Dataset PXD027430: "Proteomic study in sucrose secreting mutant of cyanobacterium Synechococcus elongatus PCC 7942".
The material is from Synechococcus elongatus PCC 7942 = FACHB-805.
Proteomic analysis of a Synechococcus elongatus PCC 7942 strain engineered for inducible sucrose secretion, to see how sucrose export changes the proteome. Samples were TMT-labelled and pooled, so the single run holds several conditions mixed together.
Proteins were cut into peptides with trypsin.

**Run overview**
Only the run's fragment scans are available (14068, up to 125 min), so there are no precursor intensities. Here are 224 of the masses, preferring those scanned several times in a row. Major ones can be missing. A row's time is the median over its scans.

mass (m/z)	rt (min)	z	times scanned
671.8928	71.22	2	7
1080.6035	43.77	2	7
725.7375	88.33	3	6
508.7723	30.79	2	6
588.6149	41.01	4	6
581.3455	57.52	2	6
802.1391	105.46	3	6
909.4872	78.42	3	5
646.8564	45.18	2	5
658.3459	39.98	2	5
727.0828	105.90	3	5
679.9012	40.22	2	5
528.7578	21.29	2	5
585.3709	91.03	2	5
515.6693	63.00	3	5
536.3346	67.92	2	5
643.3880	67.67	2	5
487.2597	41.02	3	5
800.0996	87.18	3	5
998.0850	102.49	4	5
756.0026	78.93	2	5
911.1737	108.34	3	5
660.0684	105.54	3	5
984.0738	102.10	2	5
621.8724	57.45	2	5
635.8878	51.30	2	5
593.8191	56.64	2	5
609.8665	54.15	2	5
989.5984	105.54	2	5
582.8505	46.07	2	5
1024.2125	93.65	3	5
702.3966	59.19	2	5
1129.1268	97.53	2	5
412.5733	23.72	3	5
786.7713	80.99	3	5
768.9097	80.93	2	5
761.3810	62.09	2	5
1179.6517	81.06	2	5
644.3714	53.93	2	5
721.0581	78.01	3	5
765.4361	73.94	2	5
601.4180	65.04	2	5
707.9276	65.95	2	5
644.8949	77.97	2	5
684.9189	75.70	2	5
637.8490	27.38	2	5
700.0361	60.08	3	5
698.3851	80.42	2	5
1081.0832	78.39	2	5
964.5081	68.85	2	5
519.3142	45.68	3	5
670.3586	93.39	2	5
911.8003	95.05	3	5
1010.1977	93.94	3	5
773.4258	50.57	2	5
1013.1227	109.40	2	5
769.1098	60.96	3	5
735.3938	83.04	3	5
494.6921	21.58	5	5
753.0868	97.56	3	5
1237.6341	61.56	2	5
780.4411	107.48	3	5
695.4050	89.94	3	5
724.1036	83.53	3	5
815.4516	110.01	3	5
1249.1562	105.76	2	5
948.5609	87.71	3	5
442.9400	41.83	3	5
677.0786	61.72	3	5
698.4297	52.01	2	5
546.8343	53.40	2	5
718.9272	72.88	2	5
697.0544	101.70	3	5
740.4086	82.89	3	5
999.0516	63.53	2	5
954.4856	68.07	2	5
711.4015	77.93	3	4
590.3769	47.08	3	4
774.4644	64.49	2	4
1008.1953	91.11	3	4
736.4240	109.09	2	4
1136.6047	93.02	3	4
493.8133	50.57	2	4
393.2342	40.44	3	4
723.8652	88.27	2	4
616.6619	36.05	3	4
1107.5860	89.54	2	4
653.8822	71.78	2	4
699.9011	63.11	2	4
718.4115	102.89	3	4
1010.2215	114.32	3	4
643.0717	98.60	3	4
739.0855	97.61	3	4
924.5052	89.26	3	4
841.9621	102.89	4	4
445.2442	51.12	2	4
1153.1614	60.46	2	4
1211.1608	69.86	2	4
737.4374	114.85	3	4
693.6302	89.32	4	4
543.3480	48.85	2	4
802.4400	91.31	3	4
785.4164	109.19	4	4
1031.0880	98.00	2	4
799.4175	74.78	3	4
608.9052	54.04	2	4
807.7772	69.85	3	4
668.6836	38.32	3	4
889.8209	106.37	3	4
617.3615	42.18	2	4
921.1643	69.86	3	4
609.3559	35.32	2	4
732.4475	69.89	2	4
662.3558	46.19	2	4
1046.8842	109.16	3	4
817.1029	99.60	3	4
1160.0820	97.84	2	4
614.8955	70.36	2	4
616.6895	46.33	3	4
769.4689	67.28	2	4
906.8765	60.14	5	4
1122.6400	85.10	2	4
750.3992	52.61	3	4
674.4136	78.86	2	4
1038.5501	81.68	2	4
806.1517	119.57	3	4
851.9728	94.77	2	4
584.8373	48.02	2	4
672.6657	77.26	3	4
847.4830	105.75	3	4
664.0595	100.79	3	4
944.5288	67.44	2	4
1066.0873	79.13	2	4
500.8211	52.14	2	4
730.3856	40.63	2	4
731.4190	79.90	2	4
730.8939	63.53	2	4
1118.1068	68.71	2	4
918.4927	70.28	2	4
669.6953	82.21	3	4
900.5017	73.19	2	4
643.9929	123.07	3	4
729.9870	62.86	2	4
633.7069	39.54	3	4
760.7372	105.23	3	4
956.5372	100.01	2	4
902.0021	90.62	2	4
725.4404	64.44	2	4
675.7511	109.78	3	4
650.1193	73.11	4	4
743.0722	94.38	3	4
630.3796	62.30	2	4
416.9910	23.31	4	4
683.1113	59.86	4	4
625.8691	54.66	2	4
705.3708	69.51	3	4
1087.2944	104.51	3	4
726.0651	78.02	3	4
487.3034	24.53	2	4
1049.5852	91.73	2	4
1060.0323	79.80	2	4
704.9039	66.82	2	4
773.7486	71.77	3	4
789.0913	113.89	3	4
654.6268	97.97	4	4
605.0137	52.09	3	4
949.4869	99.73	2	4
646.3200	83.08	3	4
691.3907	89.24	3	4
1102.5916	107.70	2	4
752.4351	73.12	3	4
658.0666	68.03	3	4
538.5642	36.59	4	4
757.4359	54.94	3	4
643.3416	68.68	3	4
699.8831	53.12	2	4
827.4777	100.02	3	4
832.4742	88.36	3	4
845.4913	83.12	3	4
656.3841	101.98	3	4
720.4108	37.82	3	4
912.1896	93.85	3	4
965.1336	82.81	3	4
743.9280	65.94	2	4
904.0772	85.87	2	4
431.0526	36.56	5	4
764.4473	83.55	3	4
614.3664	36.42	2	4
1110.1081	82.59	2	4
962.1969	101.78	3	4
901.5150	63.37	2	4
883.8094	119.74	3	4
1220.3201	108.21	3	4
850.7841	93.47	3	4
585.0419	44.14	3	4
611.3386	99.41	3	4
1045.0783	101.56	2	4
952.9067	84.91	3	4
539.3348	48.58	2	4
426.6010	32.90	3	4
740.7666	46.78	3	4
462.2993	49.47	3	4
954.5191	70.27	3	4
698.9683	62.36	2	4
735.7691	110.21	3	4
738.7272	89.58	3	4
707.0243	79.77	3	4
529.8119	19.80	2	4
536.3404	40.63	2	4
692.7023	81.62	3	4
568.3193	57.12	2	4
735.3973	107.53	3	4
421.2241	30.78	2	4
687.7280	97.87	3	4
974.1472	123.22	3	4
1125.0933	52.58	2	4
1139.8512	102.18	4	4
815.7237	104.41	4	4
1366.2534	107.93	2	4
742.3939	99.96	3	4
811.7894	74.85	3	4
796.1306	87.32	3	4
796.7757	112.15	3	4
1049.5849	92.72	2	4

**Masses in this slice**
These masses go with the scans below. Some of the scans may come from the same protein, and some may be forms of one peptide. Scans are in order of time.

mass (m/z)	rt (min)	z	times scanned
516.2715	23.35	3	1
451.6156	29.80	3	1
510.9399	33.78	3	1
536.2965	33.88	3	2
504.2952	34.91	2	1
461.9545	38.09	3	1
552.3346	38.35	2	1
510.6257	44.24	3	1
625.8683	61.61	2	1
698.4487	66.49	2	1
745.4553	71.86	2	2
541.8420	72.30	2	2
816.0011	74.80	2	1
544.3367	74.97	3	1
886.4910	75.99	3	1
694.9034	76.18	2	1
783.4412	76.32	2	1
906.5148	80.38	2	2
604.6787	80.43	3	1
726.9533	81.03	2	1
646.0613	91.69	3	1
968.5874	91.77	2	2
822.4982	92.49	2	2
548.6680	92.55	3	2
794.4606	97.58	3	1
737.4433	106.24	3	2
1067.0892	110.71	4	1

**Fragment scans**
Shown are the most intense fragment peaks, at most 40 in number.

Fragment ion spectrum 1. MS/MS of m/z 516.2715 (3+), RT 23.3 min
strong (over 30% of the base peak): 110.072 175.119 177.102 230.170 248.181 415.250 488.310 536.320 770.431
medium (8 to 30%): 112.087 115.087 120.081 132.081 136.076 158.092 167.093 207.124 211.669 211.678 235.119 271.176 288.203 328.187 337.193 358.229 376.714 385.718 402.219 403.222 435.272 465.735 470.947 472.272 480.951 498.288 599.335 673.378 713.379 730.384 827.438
Sequence: (+229.16)-GAGTM(+15.99)NPHTFLR
Reliability: 99%
Source protein: Glycine--tRNA ligase alpha subunit (glyQ, Q31KD2)
Assignments: y(1) = 175.119 | y(4) = 536.320 | intact tag = 230.170 | imm H = 110.072 | y(6) = 770.431 | b(3) = 415.250 | internal-PH = 235.119 | b(6)-CH4SO = 713.379 | y(5) = 673.378 | y(1)-NH3 = 158.092 | b(4)-H2O = 498.288 | imm F = 120.081 | b(5)-CH4SO = 599.335 | y(5)^2 = 337.193 | y(2) = 288.203 | y(5)-H2O^2 = 328.187 | y(3) = 435.272 | internal-PH-CO = 207.124 | y(6)^2 = 385.718 | imm R-NH3 = 112.087 | y(2)-NH3 = 271.176 | y(6)-H2O^2 = 376.714 | b(2) = 358.229

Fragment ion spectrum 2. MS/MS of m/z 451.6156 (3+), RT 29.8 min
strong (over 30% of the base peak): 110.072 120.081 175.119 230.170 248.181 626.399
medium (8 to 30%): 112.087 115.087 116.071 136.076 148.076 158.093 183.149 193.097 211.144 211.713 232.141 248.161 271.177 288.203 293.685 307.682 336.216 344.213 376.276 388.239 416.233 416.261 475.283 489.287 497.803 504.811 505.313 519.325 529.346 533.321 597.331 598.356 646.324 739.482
Sequence: (+229.16)-NNRLPLGAIR
Reliability: 99%
Source protein: Phosphodiester glycosidase domain-containing protein (Synpcc7942_0889, Q31PV0)
Assignments: y(1) = 175.119 | intact tag = 230.170 | y(6) = 626.399 | y(1)-NH3 = 158.093 | b(3)^2 = 307.682 | b(7)^2 = 497.803 | b(3)-NH3 = 597.331 | imm R-NH3 = 112.087 | y(4) = 416.261 | b(8)^2 = 533.321 | b(7)-NH3^2 = 489.287 | y(9)^2 = 505.313 | y(5) = 529.346 | y(2) = 288.203 | y(7) = 739.482 | b(1) = 344.213 | y(2)-NH3 = 271.177

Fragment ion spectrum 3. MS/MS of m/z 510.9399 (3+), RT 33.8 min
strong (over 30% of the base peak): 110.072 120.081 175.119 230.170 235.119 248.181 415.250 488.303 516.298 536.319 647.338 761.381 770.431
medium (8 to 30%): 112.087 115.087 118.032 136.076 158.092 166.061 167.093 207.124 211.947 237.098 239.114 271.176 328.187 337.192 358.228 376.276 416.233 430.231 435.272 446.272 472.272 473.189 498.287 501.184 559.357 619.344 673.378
Compared with scan 1, this peptide measures about 15.99 Da lighter. The peaks in common include that scan's b(2), b(3), y(1), y(3), y(4), y(5), y(5)^2 and y(6).
Sequence: (+229.16)-GAGTMNPHTFLR
Reliability: 99%
Source protein: Glycine--tRNA ligase alpha subunit (glyQ, Q31KD2)
Assignments: y(1) = 175.119 | b(4) = 516.298 | imm H = 110.072 | intact tag = 230.170 | y(4) = 536.319 | internal-PH = 235.119 | b(3) = 415.250 | b(6) = 761.381 | y(6) = 770.431 | a(4) = 488.303 | b(5) = 647.338 | imm F = 120.081 | y(5) = 673.378 | y(1)-NH3 = 158.092 | y(5)-H2O^2 = 328.187 | b(2) = 358.228 | y(3) = 435.272 | internal-PH-CO = 207.124 | b(4)-H2O = 498.287 | y(5)^2 = 337.192 | y(2)-NH3 = 271.176 | a(5) = 619.344 | imm R-NH3 = 112.087 | internal-HT = 239.114

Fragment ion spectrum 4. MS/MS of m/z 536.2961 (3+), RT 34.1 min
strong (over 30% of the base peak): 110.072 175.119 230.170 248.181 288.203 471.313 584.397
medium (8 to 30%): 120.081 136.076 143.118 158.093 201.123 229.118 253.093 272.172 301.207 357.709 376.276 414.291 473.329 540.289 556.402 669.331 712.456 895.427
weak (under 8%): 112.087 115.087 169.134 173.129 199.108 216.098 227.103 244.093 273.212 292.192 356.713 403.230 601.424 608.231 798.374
Sequence: (+229.16)-ALGIQPEEHDIR
Reliability: 99%
Source protein: Glycine--tRNA ligase alpha subunit (glyQ, Q31KD2)
Assignments: b(3) = 471.313 | y(2) = 288.203 | y(1) = 175.119 | intact tag = 230.170 | imm H = 110.072 | b(4) = 584.397 | y(7) = 895.427 | b(1) = 301.207 | a(4) = 556.402 | b(2) = 414.291 | internal-DI = 229.118 | internal-DI-CO = 201.123 | y(1)-NH3 = 158.093 | y(5) = 669.331 | b(5) = 712.456 | y(4) = 540.289 | internal-HD = 253.093 | imm R-NH3 = 112.087 | y(3) = 403.230 | a(1) = 273.212 | internal-PEEHD = 608.231 | y(6) = 798.374 | internal-PE-CO = 199.108 | internal-PE = 227.103

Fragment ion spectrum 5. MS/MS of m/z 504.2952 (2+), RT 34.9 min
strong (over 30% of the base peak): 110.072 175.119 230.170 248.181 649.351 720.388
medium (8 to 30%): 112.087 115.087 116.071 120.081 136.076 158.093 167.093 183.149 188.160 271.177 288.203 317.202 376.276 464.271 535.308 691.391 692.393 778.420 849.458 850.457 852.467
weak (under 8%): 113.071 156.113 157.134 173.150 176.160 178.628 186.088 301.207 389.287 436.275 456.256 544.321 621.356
Sequence: (+229.16)-SFANALR
Reliability: 99%
Source protein: Twitching motility protein (Synpcc7942_2070, Q31LG9)
Assignments: y(1) = 175.119 | intact tag = 230.170 | b(4) = 649.351 | b(5) = 720.388 | y(1)-NH3 = 158.093 | imm F = 120.081 | b(3) = 535.308 | b(2) = 464.271 | a(5) = 692.393 | b(1) = 317.202 | imm R-NH3 = 112.087 | y(2)-NH3 = 271.177 | y(2) = 288.203 | y(6) = 691.391 | internal-AN = 186.088 | a(4) = 621.356 | y(5) = 544.321 | y(4)-NH3 = 456.256 | a(2) = 436.275

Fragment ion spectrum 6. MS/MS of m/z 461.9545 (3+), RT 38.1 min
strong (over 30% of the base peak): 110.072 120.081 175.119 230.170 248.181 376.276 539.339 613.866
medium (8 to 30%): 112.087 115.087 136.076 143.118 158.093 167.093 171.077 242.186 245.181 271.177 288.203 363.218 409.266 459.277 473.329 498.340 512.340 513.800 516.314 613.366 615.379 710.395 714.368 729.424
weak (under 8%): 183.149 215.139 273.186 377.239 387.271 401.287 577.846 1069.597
Sequence: (+229.16)-FRVNVYK(+229.16)
Reliability: 95%
Source protein: Twitching motility protein (Synpcc7942_2070, Q31LG9)
Assignments: intact tag = 230.170 | y(1) = 376.276 | imm F = 120.081 | y(2) = 539.339 | imm Y = 136.076 | b(2)-NH3 = 516.314 | b(3)-NH3 = 615.379 | b(4)-NH3 = 729.424 | imm R-NH3 = 112.087 | b(1) = 377.239

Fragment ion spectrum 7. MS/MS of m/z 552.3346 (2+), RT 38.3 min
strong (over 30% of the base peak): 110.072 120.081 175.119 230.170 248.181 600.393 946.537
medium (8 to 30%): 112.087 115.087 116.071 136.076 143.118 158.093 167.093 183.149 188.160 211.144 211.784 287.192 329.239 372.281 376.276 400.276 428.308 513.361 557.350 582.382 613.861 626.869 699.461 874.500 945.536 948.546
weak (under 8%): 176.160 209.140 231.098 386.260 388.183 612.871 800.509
Sequence: (+229.16)-GLISVTER
Reliability: 99%
Source protein: Glycine--tRNA ligase alpha subunit (glyQ, Q31KD2)
Assignments: y(1) = 175.119 | intact tag = 230.170 | b(4) = 600.393 | y(1)-NH3 = 158.093 | b(2) = 400.276 | b(3) = 513.361 | imm R-NH3 = 112.087 | b(1) = 287.192 | b(4)-H2O = 582.382 | b(5) = 699.461 | a(2) = 372.281 | y(3)-NH3 = 388.183 | b(6) = 800.509

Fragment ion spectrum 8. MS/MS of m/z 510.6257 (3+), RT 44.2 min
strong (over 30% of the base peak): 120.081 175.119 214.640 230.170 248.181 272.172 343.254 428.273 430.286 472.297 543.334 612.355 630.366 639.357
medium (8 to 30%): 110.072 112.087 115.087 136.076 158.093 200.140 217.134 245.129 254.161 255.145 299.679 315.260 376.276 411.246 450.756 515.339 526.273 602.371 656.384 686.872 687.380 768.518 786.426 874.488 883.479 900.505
Sequence: (+229.16)-LEASPFLDRPR
Reliability: 99%
Source protein: 3-dehydroquinate synthase (aroB, Q5N3D4)
Assignments: b(4) = 630.366 | intact tag = 230.170 | b(2) = 472.297 | y(1) = 175.119 | b(3) = 543.334 | y(3)^2 = 214.640 | y(2) = 272.172 | b(4)-H2O = 612.355 | y(5)-NH3 = 639.357 | b(1) = 343.254 | imm F = 120.081 | y(3) = 428.273 | y(4)-NH3 = 526.273 | internal-PF-CO = 217.134 | y(6)-NH3 = 786.426 | y(3)-NH3 = 411.246 | y(2)-NH3 = 255.145 | y(2)-H2O = 254.161 | y(7)^2 = 450.756 | a(4) = 602.371 | imm R-NH3 = 112.087 | y(7)-NH3 = 883.479 | a(1) = 315.260 | internal-PF = 245.129 | a(3) = 515.339 | y(1)-NH3 = 158.093 | y(7) = 900.505 | b(6) = 874.488 | y(5) = 656.384

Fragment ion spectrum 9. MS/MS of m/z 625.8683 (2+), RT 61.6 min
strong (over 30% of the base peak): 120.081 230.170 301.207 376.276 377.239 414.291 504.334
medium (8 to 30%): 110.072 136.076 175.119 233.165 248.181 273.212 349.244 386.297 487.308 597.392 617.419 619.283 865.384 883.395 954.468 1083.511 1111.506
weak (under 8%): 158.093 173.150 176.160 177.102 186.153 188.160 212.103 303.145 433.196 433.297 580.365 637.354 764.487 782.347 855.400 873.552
Sequence: (+229.16)-FLEVSSLAR
Reliability: 90%
Source protein: Phosphodiester glycosidase domain-containing protein (Synpcc7942_0889, Q31PV0)
Assignments: intact tag = 230.170 | imm F = 120.081 | b(1) = 377.239 | y(1) = 175.119 | a(1) = 349.244 | y(1)-NH3 = 158.093

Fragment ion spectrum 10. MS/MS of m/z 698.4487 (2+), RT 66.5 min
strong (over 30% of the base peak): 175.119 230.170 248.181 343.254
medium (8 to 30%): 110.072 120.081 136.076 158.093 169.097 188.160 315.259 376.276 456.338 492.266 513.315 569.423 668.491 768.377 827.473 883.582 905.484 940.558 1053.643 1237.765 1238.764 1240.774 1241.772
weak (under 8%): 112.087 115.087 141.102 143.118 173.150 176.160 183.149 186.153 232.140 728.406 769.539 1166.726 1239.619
Sequence: (+229.16)-LLIVTNPAIGR
Reliability: 99%
Source protein: 3-dehydroquinate synthase (aroB, Q5N3D4)
Assignments: intact tag = 230.170 | y(1) = 175.119 | b(1) = 343.254 | b(2) = 456.338 | a(1) = 315.259 | b(3) = 569.423 | y(10) = 1053.643 | y(1)-NH3 = 158.093 | b(6) = 883.582 | y(8) = 827.473 | y(9) = 940.558 | b(4) = 668.491 | y(5) = 513.315 | imm R-NH3 = 112.087 | y(7) = 728.406 | y(2) = 232.140 | b(5) = 769.539

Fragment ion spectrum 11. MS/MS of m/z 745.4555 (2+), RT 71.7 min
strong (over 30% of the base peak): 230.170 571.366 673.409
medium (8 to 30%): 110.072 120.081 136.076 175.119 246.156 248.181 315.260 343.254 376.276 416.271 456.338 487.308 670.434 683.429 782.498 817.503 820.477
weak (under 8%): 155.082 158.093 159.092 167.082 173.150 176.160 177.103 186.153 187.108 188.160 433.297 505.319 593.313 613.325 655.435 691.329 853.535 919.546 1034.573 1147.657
Sequence: (+229.16)-IIDVFPAEK(+229.16)
Reliability: 99%
Source protein: Twitching motility protein (Synpcc7942_2070, Q31LG9)
Assignments: intact tag = 230.170 | b(3) = 571.366 | y(4) = 673.409 | b(1) = 343.254 | y(2)-H2O = 487.308 | y(1) = 376.276 | a(1) = 315.260 | b(4) = 670.434 | y(5) = 820.477 | imm F = 120.081 | b(5) = 817.503 | b(2) = 456.338 | y(2) = 505.319 | y(6) = 919.546 | y(7) = 1034.573 | y(8) = 1147.657

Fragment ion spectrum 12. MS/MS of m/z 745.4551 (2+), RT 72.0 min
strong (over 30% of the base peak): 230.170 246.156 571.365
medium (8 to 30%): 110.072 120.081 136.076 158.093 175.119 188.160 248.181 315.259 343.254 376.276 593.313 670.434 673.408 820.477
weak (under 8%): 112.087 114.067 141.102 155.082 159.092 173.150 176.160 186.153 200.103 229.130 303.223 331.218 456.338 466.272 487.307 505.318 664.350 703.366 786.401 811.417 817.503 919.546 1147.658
Same precursor as scan 11 and at about the same time. The peaks in common include scan 11's b(4), b(5), y(1), y(2), y(4), y(5), y(6) and y(8).
Sequence: (+229.16)-IIDVFPAEK(+229.16)
Reliability: 99%
Source protein: Twitching motility protein (Synpcc7942_2070, Q31LG9)
Assignments: intact tag = 230.170 | b(3) = 571.365 | y(4) = 673.408 | b(1) = 343.254 | y(1) = 376.276 | a(1) = 315.259 | imm F = 120.081 | b(4) = 670.434 | y(5) = 820.477 | b(5) = 817.503 | b(2) = 456.338 | y(6) = 919.546 | y(2) = 505.318 | y(8) = 1147.658 | y(2)-H2O = 487.307

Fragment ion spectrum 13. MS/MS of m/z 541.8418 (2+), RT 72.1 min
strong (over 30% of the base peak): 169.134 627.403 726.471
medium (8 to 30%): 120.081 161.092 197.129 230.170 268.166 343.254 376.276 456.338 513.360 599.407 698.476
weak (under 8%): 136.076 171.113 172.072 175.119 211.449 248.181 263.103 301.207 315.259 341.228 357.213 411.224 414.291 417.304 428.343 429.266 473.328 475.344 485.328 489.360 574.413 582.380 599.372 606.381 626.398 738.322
Sequence: (+229.16)-LIGNVPVAA
Reliability: 99%
Source protein: Twitching motility protein (Synpcc7942_2070, Q31LG9)
Assignments: b(4) = 627.403 | b(5) = 726.471 | internal-VP-CO = 169.134 | internal-VP = 197.129 | a(5) = 698.476 | intact tag = 230.170 | b(1) = 343.254 | y(2) = 161.092 | b(3) = 513.360 | a(4) = 599.407 | b(2) = 456.338 | internal-PVA = 268.166 | a(1) = 315.259 | y(4) = 357.213 | internal-IG = 171.113 | internal-GN = 172.072 | a(2) = 428.343

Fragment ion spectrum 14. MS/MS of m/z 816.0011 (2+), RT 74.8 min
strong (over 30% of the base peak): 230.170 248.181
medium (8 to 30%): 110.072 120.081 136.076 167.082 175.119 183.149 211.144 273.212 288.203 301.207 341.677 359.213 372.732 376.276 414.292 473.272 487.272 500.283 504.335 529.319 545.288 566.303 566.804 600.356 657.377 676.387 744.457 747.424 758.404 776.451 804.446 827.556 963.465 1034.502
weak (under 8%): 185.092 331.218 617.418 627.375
Sequence: (+229.16)-EQLGFPLLQK(+229.16)
Reliability: 99%
Source protein: Glycine--tRNA ligase alpha subunit (glyQ, Q31KD2)
Assignments: intact tag = 230.170 | y(1) = 376.276 | b(3) = 600.356 | b(2) = 487.272 | b(4) = 657.377 | y(5) = 827.556 | imm F = 120.081 | b(5) = 804.446 | b(1) = 359.213 | y(2) = 504.335 | a(5) = 776.451 | a(1) = 331.218 | y(3) = 617.418

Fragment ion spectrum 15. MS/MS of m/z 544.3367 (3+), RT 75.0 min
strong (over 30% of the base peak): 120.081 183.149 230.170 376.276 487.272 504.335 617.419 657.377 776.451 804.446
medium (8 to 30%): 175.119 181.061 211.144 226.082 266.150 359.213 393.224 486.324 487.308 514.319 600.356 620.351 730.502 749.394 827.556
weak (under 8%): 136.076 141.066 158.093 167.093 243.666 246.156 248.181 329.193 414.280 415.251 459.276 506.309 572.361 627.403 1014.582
Same neutral mass as scan 14, at another charge and at about the same time. Recurring here: scan 14's b(2), b(3), b(4), b(5), y(1), y(2), y(3) and y(5).
Sequence: (+229.16)-EQLGFPLLQK(+229.16)
Reliability: 99%
Source protein: Glycine--tRNA ligase alpha subunit (glyQ, Q31KD2)
Assignments: b(4) = 657.377 | imm F = 120.081 | y(1) = 376.276 | b(5) = 804.446 | y(2) = 504.335 | y(3) = 617.419 | intact tag = 230.170 | internal-PL-CO = 183.149 | b(2) = 487.272 | a(5) = 776.451 | internal-PL = 211.144 | b(3) = 600.356 | y(2)-NH3 = 487.308 | b(1) = 359.213 | y(4) = 730.502 | y(5) = 827.556 | y(2)-H2O = 486.324 | a(3) = 572.361 | b(7) = 1014.582 | a(2) = 459.276 | y(5)^2 = 414.280

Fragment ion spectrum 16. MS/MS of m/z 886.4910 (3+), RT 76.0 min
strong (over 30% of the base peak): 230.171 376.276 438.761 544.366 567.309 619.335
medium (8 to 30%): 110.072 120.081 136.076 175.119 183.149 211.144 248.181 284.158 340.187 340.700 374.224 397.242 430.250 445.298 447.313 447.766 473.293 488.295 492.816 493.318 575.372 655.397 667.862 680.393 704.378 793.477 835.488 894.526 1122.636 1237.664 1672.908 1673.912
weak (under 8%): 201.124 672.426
Sequence: (+229.16)-AEHIITVEDPIEFVYQPAK(+229.16)
Reliability: 99%
Source protein: Twitching motility protein (Synpcc7942_2070, Q31LG9)
Assignments: y(3) = 544.366 | intact tag = 230.171 | y(1) = 376.276 | b(9)^2 = 619.335 | b(6)-H2O^2 = 438.761 | b(3) = 567.309 | b(4) = 680.393 | imm Y = 136.076 | b(9) = 1237.664 | b(5) = 793.477 | internal-PI-CO = 183.149 | internal-PIE = 340.187 | y(2) = 447.313 | y(5) = 835.488 | internal-PI = 211.144 | b(4)^2 = 340.700 | b(6)^2 = 447.766 | y(4)-NH3 = 655.397 | b(10)^2 = 667.862 | imm F = 120.081 | b(5)^2 = 397.242 | b(6) = 894.526 | b(7)-H2O^2 = 488.295 | b(8) = 1122.636 | b(3)^2 = 284.158 | b(2) = 430.250 | imm H = 110.072 | y(4) = 672.426 | internal-TV = 201.124

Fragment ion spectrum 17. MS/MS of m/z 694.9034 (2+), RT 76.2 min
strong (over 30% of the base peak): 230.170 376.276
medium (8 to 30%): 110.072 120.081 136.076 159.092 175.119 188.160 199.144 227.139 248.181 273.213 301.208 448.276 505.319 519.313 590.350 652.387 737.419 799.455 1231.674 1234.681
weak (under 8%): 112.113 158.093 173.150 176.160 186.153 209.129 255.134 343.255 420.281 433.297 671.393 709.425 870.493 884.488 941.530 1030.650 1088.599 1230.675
Sequence: (+229.16)-AFAAFFEK(+229.16)
Reliability: 99%
Source protein: Homoserine kinase (thrB, Q31N99)
Assignments: intact tag = 230.170 | y(1) = 376.276 | b(1) = 301.208 | imm F = 120.081 | b(4) = 590.350 | b(2) = 448.276 | b(3) = 519.313 | a(1) = 273.213 | b(5) = 737.419 | y(3) = 652.387 | y(2) = 505.319 | y(4) = 799.455 | a(2) = 420.281 | y(5) = 870.493 | y(6) = 941.530 | y(7) = 1088.599 | b(6) = 884.488 | a(5) = 709.425

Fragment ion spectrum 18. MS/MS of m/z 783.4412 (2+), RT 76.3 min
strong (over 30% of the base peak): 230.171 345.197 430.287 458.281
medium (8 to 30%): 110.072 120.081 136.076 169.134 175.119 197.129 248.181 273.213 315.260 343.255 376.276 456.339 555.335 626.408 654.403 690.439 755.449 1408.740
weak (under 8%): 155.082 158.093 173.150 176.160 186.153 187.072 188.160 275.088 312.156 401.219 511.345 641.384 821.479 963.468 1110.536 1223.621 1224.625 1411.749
Sequence: (+229.16)-LIFSMLNNTQR
Reliability: 99%
Source protein: Twitching motility protein (Synpcc7942_2070, Q31LG9)
Assignments: intact tag = 230.171 | b(1) = 343.255 | y(1) = 175.119 | a(1) = 315.260 | imm F = 120.081 | b(2) = 456.339 | b(4) = 690.439 | y(1)-NH3 = 158.093 | y(10)+i = 1224.625 | y(9) = 1110.536 | b(5) = 821.479 | y(10) = 1223.621 | y(8) = 963.468

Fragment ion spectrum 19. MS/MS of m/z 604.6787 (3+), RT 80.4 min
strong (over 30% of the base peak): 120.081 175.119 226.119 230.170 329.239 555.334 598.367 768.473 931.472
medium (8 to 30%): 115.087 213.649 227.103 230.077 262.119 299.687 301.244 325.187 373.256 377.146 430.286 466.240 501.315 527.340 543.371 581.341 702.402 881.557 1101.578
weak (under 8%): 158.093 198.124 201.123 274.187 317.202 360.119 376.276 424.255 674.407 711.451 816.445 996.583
Sequence: (+229.16)-VPEFNDLGLPQVVR
Reliability: 99%
Source protein: Twitching motility protein (Synpcc7942_2070, Q31LG9)
Assignments: y(5) = 598.367 | b(1) = 329.239 | b(3) = 555.334 | imm F = 120.081 | y(7) = 768.473 | b(6) = 931.472 | intact tag = 230.170 | internal-PQ = 226.119 | y(1) = 175.119 | a(1) = 301.244 | internal-PQV = 325.187 | b(4) = 702.402 | y(5)^2 = 299.687 | y(5)-NH3 = 581.341 | y(4) = 501.315 | internal-ND = 230.077 | a(3) = 527.340 | b(8) = 1101.578 | y(3) = 373.256 | y(8) = 881.557 | internal-FN = 262.119 | internal-PE = 227.103 | internal-FND = 377.146 | y(6) = 711.451 | internal-PQVV = 424.255 | a(4) = 674.407 | y(1)-NH3 = 158.093 | internal-PQ-CO = 198.124 | y(2) = 274.187 | b(5) = 816.445 | y(9) = 996.583

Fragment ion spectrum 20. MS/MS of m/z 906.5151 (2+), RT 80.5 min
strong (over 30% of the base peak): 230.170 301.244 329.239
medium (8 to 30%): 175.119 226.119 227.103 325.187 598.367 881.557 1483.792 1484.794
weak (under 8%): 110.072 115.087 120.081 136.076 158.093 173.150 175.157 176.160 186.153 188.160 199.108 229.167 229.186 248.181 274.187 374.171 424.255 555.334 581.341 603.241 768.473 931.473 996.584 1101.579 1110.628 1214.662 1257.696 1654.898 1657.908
Same neutral mass as scan 19, in a different charge state and at about the same time. Shared peaks include scan 19's b(6), b(8), y(1), y(2), y(5), y(7), y(8) and y(9).
Sequence: (+229.16)-VPEFNDLGLPQVVR
Reliability: 99%
Source protein: Twitching motility protein (Synpcc7942_2070, Q31LG9)
Assignments: intact tag = 230.170 | a(1) = 301.244 | b(1) = 329.239 | y(13)+i = 1484.794 | y(13) = 1483.792 | y(8) = 881.557 | y(1) = 175.119 | internal-PQ = 226.119 | y(5) = 598.367 | internal-PE = 227.103 | internal-PQV = 325.187 | y(7) = 768.473 | y(5)-NH3 = 581.341 | b(6) = 931.473 | internal-PE-CO = 199.108 | y(11) = 1257.696 | internal-PEFND = 603.241 | b(8) = 1101.579 | imm F = 120.081 | b(3) = 555.334 | internal-PQVV = 424.255 | y(1)-NH3 = 158.093 | y(10) = 1110.628 | y(9) = 996.584 | internal-PEF = 374.171 | b(9) = 1214.662 | y(2) = 274.187

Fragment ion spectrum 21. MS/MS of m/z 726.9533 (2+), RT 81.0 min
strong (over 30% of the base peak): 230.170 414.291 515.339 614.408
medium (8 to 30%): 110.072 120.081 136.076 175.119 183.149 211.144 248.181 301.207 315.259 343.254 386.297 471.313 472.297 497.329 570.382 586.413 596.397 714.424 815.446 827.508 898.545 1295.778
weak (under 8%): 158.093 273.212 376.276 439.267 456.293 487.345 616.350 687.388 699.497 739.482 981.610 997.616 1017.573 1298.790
Sequence: (+229.16)-LEIELAVPLAR
Reliability: 99%
Source protein: Homoserine kinase (thrB, Q31N99)
Assignments: intact tag = 230.170 | y(1) = 175.119 | b(6) = 898.545 | b(2) = 472.297 | b(4) = 714.424 | b(1) = 343.254 | a(1) = 315.259 | b(5) = 827.508 | y(4)-NH3 = 439.267 | y(4) = 456.293 | y(1)-NH3 = 158.093 | y(9) = 981.610 | b(7) = 997.616 | y(7) = 739.482

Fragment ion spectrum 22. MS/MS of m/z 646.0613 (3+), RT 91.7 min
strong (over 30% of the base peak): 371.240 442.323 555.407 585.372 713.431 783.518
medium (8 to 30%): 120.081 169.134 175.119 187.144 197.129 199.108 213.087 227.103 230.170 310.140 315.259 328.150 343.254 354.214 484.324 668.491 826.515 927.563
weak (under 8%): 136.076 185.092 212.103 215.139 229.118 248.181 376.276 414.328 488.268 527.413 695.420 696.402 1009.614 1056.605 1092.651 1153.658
Sequence: (+229.16)-LVLIDPETLQTLPVR
Reliability: 99%
Source protein: 3-dehydroquinate synthase (aroB, Q5N3D4)
Assignments: b(5) = 783.518 | b(3) = 555.407 | b(2) = 442.323 | y(5) = 585.372 | y(3) = 371.240 | y(6) = 713.431 | y(1) = 175.119 | b(1) = 343.254 | y(3)-NH3 = 354.214 | b(4) = 668.491 | internal-PE = 227.103 | internal-PET-H2O = 310.140 | intact tag = 230.170 | y(8) = 927.563 | y(4) = 484.324 | y(7) = 826.515 | internal-PE-CO = 199.108 | internal-TL-CO = 187.144 | internal-PV-CO = 169.134 | internal-PV = 197.129 | internal-DP = 213.087 | internal-PET = 328.150 | a(1) = 315.259 | y(6)-NH3 = 696.402 | y(6)-H2O = 695.420 | b(8)-H2O = 1092.651 | internal-DP-CO = 185.092 | b(7) = 1009.614 | a(2) = 414.328 | y(9) = 1056.605 | internal-TL = 215.139 | y(10) = 1153.658 | internal-ID = 229.118 | a(3) = 527.413

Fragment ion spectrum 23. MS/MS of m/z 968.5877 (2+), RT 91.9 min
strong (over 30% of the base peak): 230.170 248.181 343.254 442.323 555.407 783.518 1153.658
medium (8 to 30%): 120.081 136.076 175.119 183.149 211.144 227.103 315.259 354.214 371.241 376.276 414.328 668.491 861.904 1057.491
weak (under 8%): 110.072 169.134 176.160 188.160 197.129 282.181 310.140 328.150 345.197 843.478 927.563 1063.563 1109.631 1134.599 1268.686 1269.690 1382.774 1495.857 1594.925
Same neutral mass as scan 22, in a different charge state and at about the same time. Recurring here: scan 22's b(2), b(3), b(4), b(5), y(1), y(3), y(8) and y(10).
Sequence: (+229.16)-LVLIDPETLQTLPVR
Reliability: 99%
Source protein: 3-dehydroquinate synthase (aroB, Q5N3D4)
Assignments: intact tag = 230.170 | y(10) = 1153.658 | b(1) = 343.254 | b(2) = 442.323 | b(5) = 783.518 | b(3) = 555.407 | a(1) = 315.259 | y(1) = 175.119 | y(3)-NH3 = 354.214 | b(4) = 668.491 | internal-PE = 227.103 | internal-LP = 211.144 | y(3) = 371.241 | internal-LP-CO = 183.149 | a(2) = 414.328 | internal-PV = 197.129 | internal-PV-CO = 169.134 | y(8) = 927.563 | y(11)+i = 1269.690 | y(11) = 1268.686 | internal-PET-H2O = 310.140 | internal-PET = 328.150

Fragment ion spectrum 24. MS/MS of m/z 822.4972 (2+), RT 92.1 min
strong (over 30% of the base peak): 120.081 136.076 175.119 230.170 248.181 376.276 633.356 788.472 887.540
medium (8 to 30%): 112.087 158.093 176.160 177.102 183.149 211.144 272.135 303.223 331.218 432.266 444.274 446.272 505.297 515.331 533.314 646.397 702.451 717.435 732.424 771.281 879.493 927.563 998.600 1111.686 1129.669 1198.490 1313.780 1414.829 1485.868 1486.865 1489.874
Sequence: (+229.16)-TTTLAAVIELINR
Reliability: 99%
Source protein: Twitching motility protein (Synpcc7942_2070, Q31LG9)
Assignments: intact tag = 230.170 | y(1) = 175.119 | b(6) = 788.472 | b(7) = 887.540 | b(1) = 331.218 | b(5) = 717.435 | y(4) = 515.331 | y(9) = 998.600 | y(1)-NH3 = 158.093 | y(12) = 1313.780 | b(4) = 646.397 | b(3) = 533.314 | a(1) = 303.223 | y(2)-NH3 = 272.135 | imm R-NH3 = 112.087 | b(9) = 1129.669 | b(2) = 432.266 | y(10) = 1111.686 | y(8) = 927.563
Looks chimeric with: (+229.16)-FQQVFVDQPTVEDTISILR (3+), giving b(2) = 505.297 | b(3) = 633.356 | y(6) = 702.451 | b(4) = 732.424 | b(5) = 879.493

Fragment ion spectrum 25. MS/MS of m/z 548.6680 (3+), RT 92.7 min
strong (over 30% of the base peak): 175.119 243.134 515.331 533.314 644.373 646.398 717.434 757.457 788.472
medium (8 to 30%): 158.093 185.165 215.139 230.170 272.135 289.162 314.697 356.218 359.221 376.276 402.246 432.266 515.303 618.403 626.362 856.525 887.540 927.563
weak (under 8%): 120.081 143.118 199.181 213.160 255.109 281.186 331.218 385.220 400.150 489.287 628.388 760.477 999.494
Same neutral mass as scan 24, in a different charge state. Recurring here: that scan's b(3), b(4), b(5), b(6), b(7), y(1), y(4) and y(8).
Sequence: (+229.16)-TTTLAAVIELINR
Reliability: 99%
Source protein: Twitching motility protein (Synpcc7942_2070, Q31LG9)
Assignments: b(5) = 717.434 | b(6) = 788.472 | b(4) = 646.398 | y(5) = 644.373 | y(6) = 757.457 | y(4) = 515.331 | b(3) = 533.314 | y(1) = 175.119 | internal-IE = 243.134 | y(3) = 402.246 | y(2)-NH3 = 272.135 | b(3)-H2O = 515.303 | b(7) = 887.540 | internal-TL = 215.139 | y(2) = 289.162 | intact tag = 230.170 | y(7) = 856.525 | internal-VI-CO = 185.165 | a(4) = 618.403 | internal-IEL = 356.218 | b(2) = 432.266 | y(1)-NH3 = 158.093 | y(5)-H2O = 626.362 | y(8) = 927.563 | b(1) = 331.218 | y(3)-NH3 = 385.220 | a(6) = 760.477 | b(4)-H2O = 628.388 | internal-VI = 213.160

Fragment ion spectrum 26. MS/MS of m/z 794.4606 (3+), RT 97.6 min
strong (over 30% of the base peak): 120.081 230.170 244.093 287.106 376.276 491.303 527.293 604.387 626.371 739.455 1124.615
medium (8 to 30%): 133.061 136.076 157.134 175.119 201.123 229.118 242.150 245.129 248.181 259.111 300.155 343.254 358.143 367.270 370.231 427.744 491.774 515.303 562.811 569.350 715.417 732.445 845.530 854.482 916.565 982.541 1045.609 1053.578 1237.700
Sequence: (+229.16)-LPEGIDQAAIVEALQLDK(+229.16)
Reliability: 99%
Source protein: 3-dehydroquinate synthase (aroB, Q5N3D4)
Assignments: y(1) = 376.276 | intact tag = 230.170 | y(2) = 491.303 | b(5) = 739.455 | b(9) = 1124.615 | y(3) = 604.387 | internal-DQ = 244.093 | b(4) = 626.371 | y(4) = 732.445 | b(1) = 343.254 | b(6) = 854.482 | internal-ID = 229.118 | b(8) = 1053.578 | y(5) = 845.530 | b(3) = 569.350 | b(7) = 982.541 | y(4)-NH3 = 715.417 | b(10) = 1237.700 | y(6) = 916.565 | internal-EGI = 300.155 | internal-LQ = 242.150 | y(7) = 1045.609 | internal-ID-CO = 201.123

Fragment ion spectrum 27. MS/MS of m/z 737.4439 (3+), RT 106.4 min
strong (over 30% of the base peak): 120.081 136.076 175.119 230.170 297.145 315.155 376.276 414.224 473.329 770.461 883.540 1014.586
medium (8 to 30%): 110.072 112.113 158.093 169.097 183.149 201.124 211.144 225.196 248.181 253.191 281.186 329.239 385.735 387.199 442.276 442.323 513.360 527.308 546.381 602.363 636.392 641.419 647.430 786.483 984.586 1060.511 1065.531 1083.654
Sequence: (+229.16)-VLAQEIMIVTPAISNLIR
Reliability: 99%
Source protein: Twitching motility protein (Synpcc7942_2070, Q31LG9)
Assignments: b(5) = 770.461 | b(6) = 883.540 | intact tag = 230.170 | y(1) = 175.119 | b(7) = 1014.586 | b(4) = 641.419 | b(3) = 513.360 | y(9) = 984.586 | y(10) = 1083.654 | y(8)^2 = 442.276 | b(1) = 329.239 | b(2) = 442.323 | y(7) = 786.483 | y(5) = 602.363 | y(1)-NH3 = 158.093

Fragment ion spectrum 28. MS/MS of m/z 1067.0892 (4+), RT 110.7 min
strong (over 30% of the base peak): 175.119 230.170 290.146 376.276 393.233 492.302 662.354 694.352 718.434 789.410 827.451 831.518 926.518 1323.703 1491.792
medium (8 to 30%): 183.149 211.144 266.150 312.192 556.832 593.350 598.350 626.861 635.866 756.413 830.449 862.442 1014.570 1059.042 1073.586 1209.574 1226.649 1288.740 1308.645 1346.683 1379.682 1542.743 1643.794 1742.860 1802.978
Sequence: (+229.16)-IFIDLPTTTGLLSPPAGLGSNPAPLTPAPPDLAGTQLQQR
Reliability: 90%
Source protein: Phosphodiester glycosidase domain-containing protein (Synpcc7942_0889, Q31PV0)
Assignments: b(5) = 831.518 | b(4) = 718.434 | y(12)^2 = 662.354 | y(1) = 175.119 | intact tag = 230.170 | y(14) = 1491.792 | y(12) = 1323.703 | y(9) = 1014.570 | internal-LPT = 312.192 | y(7) = 830.449 | internal-PPA = 266.150 | y(11) = 1226.649 | b(10) = 1288.740 | y(17) = 1802.978
Looks chimeric with: (+229.16)-YVTYAVFTGDASILDDR (2+), giving y(2) = 290.146 | b(2) = 492.302 | b(3) = 593.350 | b(4) = 756.413 | y(7) = 789.410 | b(5) = 827.451 | b(6) = 926.518 | b(7) = 1073.586 | y(11) = 1209.574 | y(12) = 1308.645 | b(10) = 1346.683 | y(13) = 1379.682 | y(14) = 1542.743 | y(15) = 1643.794 | y(16) = 1742.860

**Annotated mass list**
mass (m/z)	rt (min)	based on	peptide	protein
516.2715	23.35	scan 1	(+229.16)-GAGTM(+15.99)NPHTFLR	glyQ
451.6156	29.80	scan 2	(+229.16)-NNRLPLGAIR	Phosphodiester glycosidase domain-containing protein (Q31PV0)
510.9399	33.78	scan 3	(+229.16)-GAGTMNPHTFLR	glyQ
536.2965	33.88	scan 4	(+229.16)-ALGIQPEEHDIR	glyQ
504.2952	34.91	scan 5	(+229.16)-SFANALR	Twitching motility protein (Q31LG9)
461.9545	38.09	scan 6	(+229.16)-FRVNVYK(+229.16)	Twitching motility protein (Q31LG9)
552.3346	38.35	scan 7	(+229.16)-GLISVTER	glyQ
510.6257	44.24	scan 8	(+229.16)-LEASPFLDRPR	aroB
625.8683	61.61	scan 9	(+229.16)-FLEVSSLAR	Phosphodiester glycosidase domain-containing protein (Q31PV0)
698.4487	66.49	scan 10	(+229.16)-LLIVTNPAIGR	aroB
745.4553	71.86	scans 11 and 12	(+229.16)-IIDVFPAEK(+229.16)	Twitching motility protein (Q31LG9)
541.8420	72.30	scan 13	(+229.16)-LIGNVPVAA	Twitching motility protein (Q31LG9)
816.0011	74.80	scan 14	(+229.16)-EQLGFPLLQK(+229.16)	glyQ
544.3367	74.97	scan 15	(+229.16)-EQLGFPLLQK(+229.16)	glyQ
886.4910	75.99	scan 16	(+229.16)-AEHIITVEDPIEFVYQPAK(+229.16)	Twitching motility protein (Q31LG9)
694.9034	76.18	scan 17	(+229.16)-AFAAFFEK(+229.16)	thrB
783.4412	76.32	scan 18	(+229.16)-LIFSMLNNTQR	Twitching motility protein (Q31LG9)
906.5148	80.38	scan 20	(+229.16)-VPEFNDLGLPQVVR	Twitching motility protein (Q31LG9)
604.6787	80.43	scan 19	(+229.16)-VPEFNDLGLPQVVR	Twitching motility protein (Q31LG9)
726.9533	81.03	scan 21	(+229.16)-LEIELAVPLAR	thrB
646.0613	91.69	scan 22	(+229.16)-LVLIDPETLQTLPVR	aroB
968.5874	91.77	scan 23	(+229.16)-LVLIDPETLQTLPVR	aroB
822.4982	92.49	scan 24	(+229.16)-TTTLAAVIELINR	Twitching motility protein (Q31LG9)
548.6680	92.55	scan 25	(+229.16)-TTTLAAVIELINR	Twitching motility protein (Q31LG9)
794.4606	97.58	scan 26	(+229.16)-LPEGIDQAAIVEALQLDK(+229.16)	aroB
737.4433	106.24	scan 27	(+229.16)-VLAQEIMIVTPAISNLIR	Twitching motility protein (Q31LG9)
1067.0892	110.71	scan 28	(+229.16)-IFIDLPTTTGLLSPPAGLGSNPAPLTPAPPDLAGTQLQQR	Phosphodiester glycosidase domain-containing protein (Q31PV0)

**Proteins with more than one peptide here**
- Scans 1, 3, 4, 7, 14 and 15: 4 peptides of Glycine--tRNA ligase alpha subunit (glyQ, Q31KD2). These scans cover residues 30-41, 98-109, 250-257 and 280-289 of its 292 residues.
- Scans 2, 9 and 28: 3 peptides of Phosphodiester glycosidase domain-containing protein (Synpcc7942_0889, Q31PV0). These scans cover residues 120-128, 232-271 and 333-342 of its 605 residues.
- Scans 5, 6, 11, 12, 13, 16, 18, 19, 20, 24, 25 and 27: 9 peptides of Twitching motility protein (Synpcc7942_2070, Q31LG9). These scans cover residues 52-62, 83-89, 105-118, 139-151, 154-172, 186-192, 242-250, 284-301 and 354-362 of its 362 residues.
- Scans 8, 10, 22, 23 and 26: 4 peptides of 3-dehydroquinate synthase (aroB, Q5N3D4). These scans cover residues 41-51, 166-180, 204-214 and 312-329 of its 368 residues.
- Scans 17 and 21: 2 peptides of Homoserine kinase (thrB, Q31N99). These scans cover residues 64-71 and 81-91 of its 306 residues.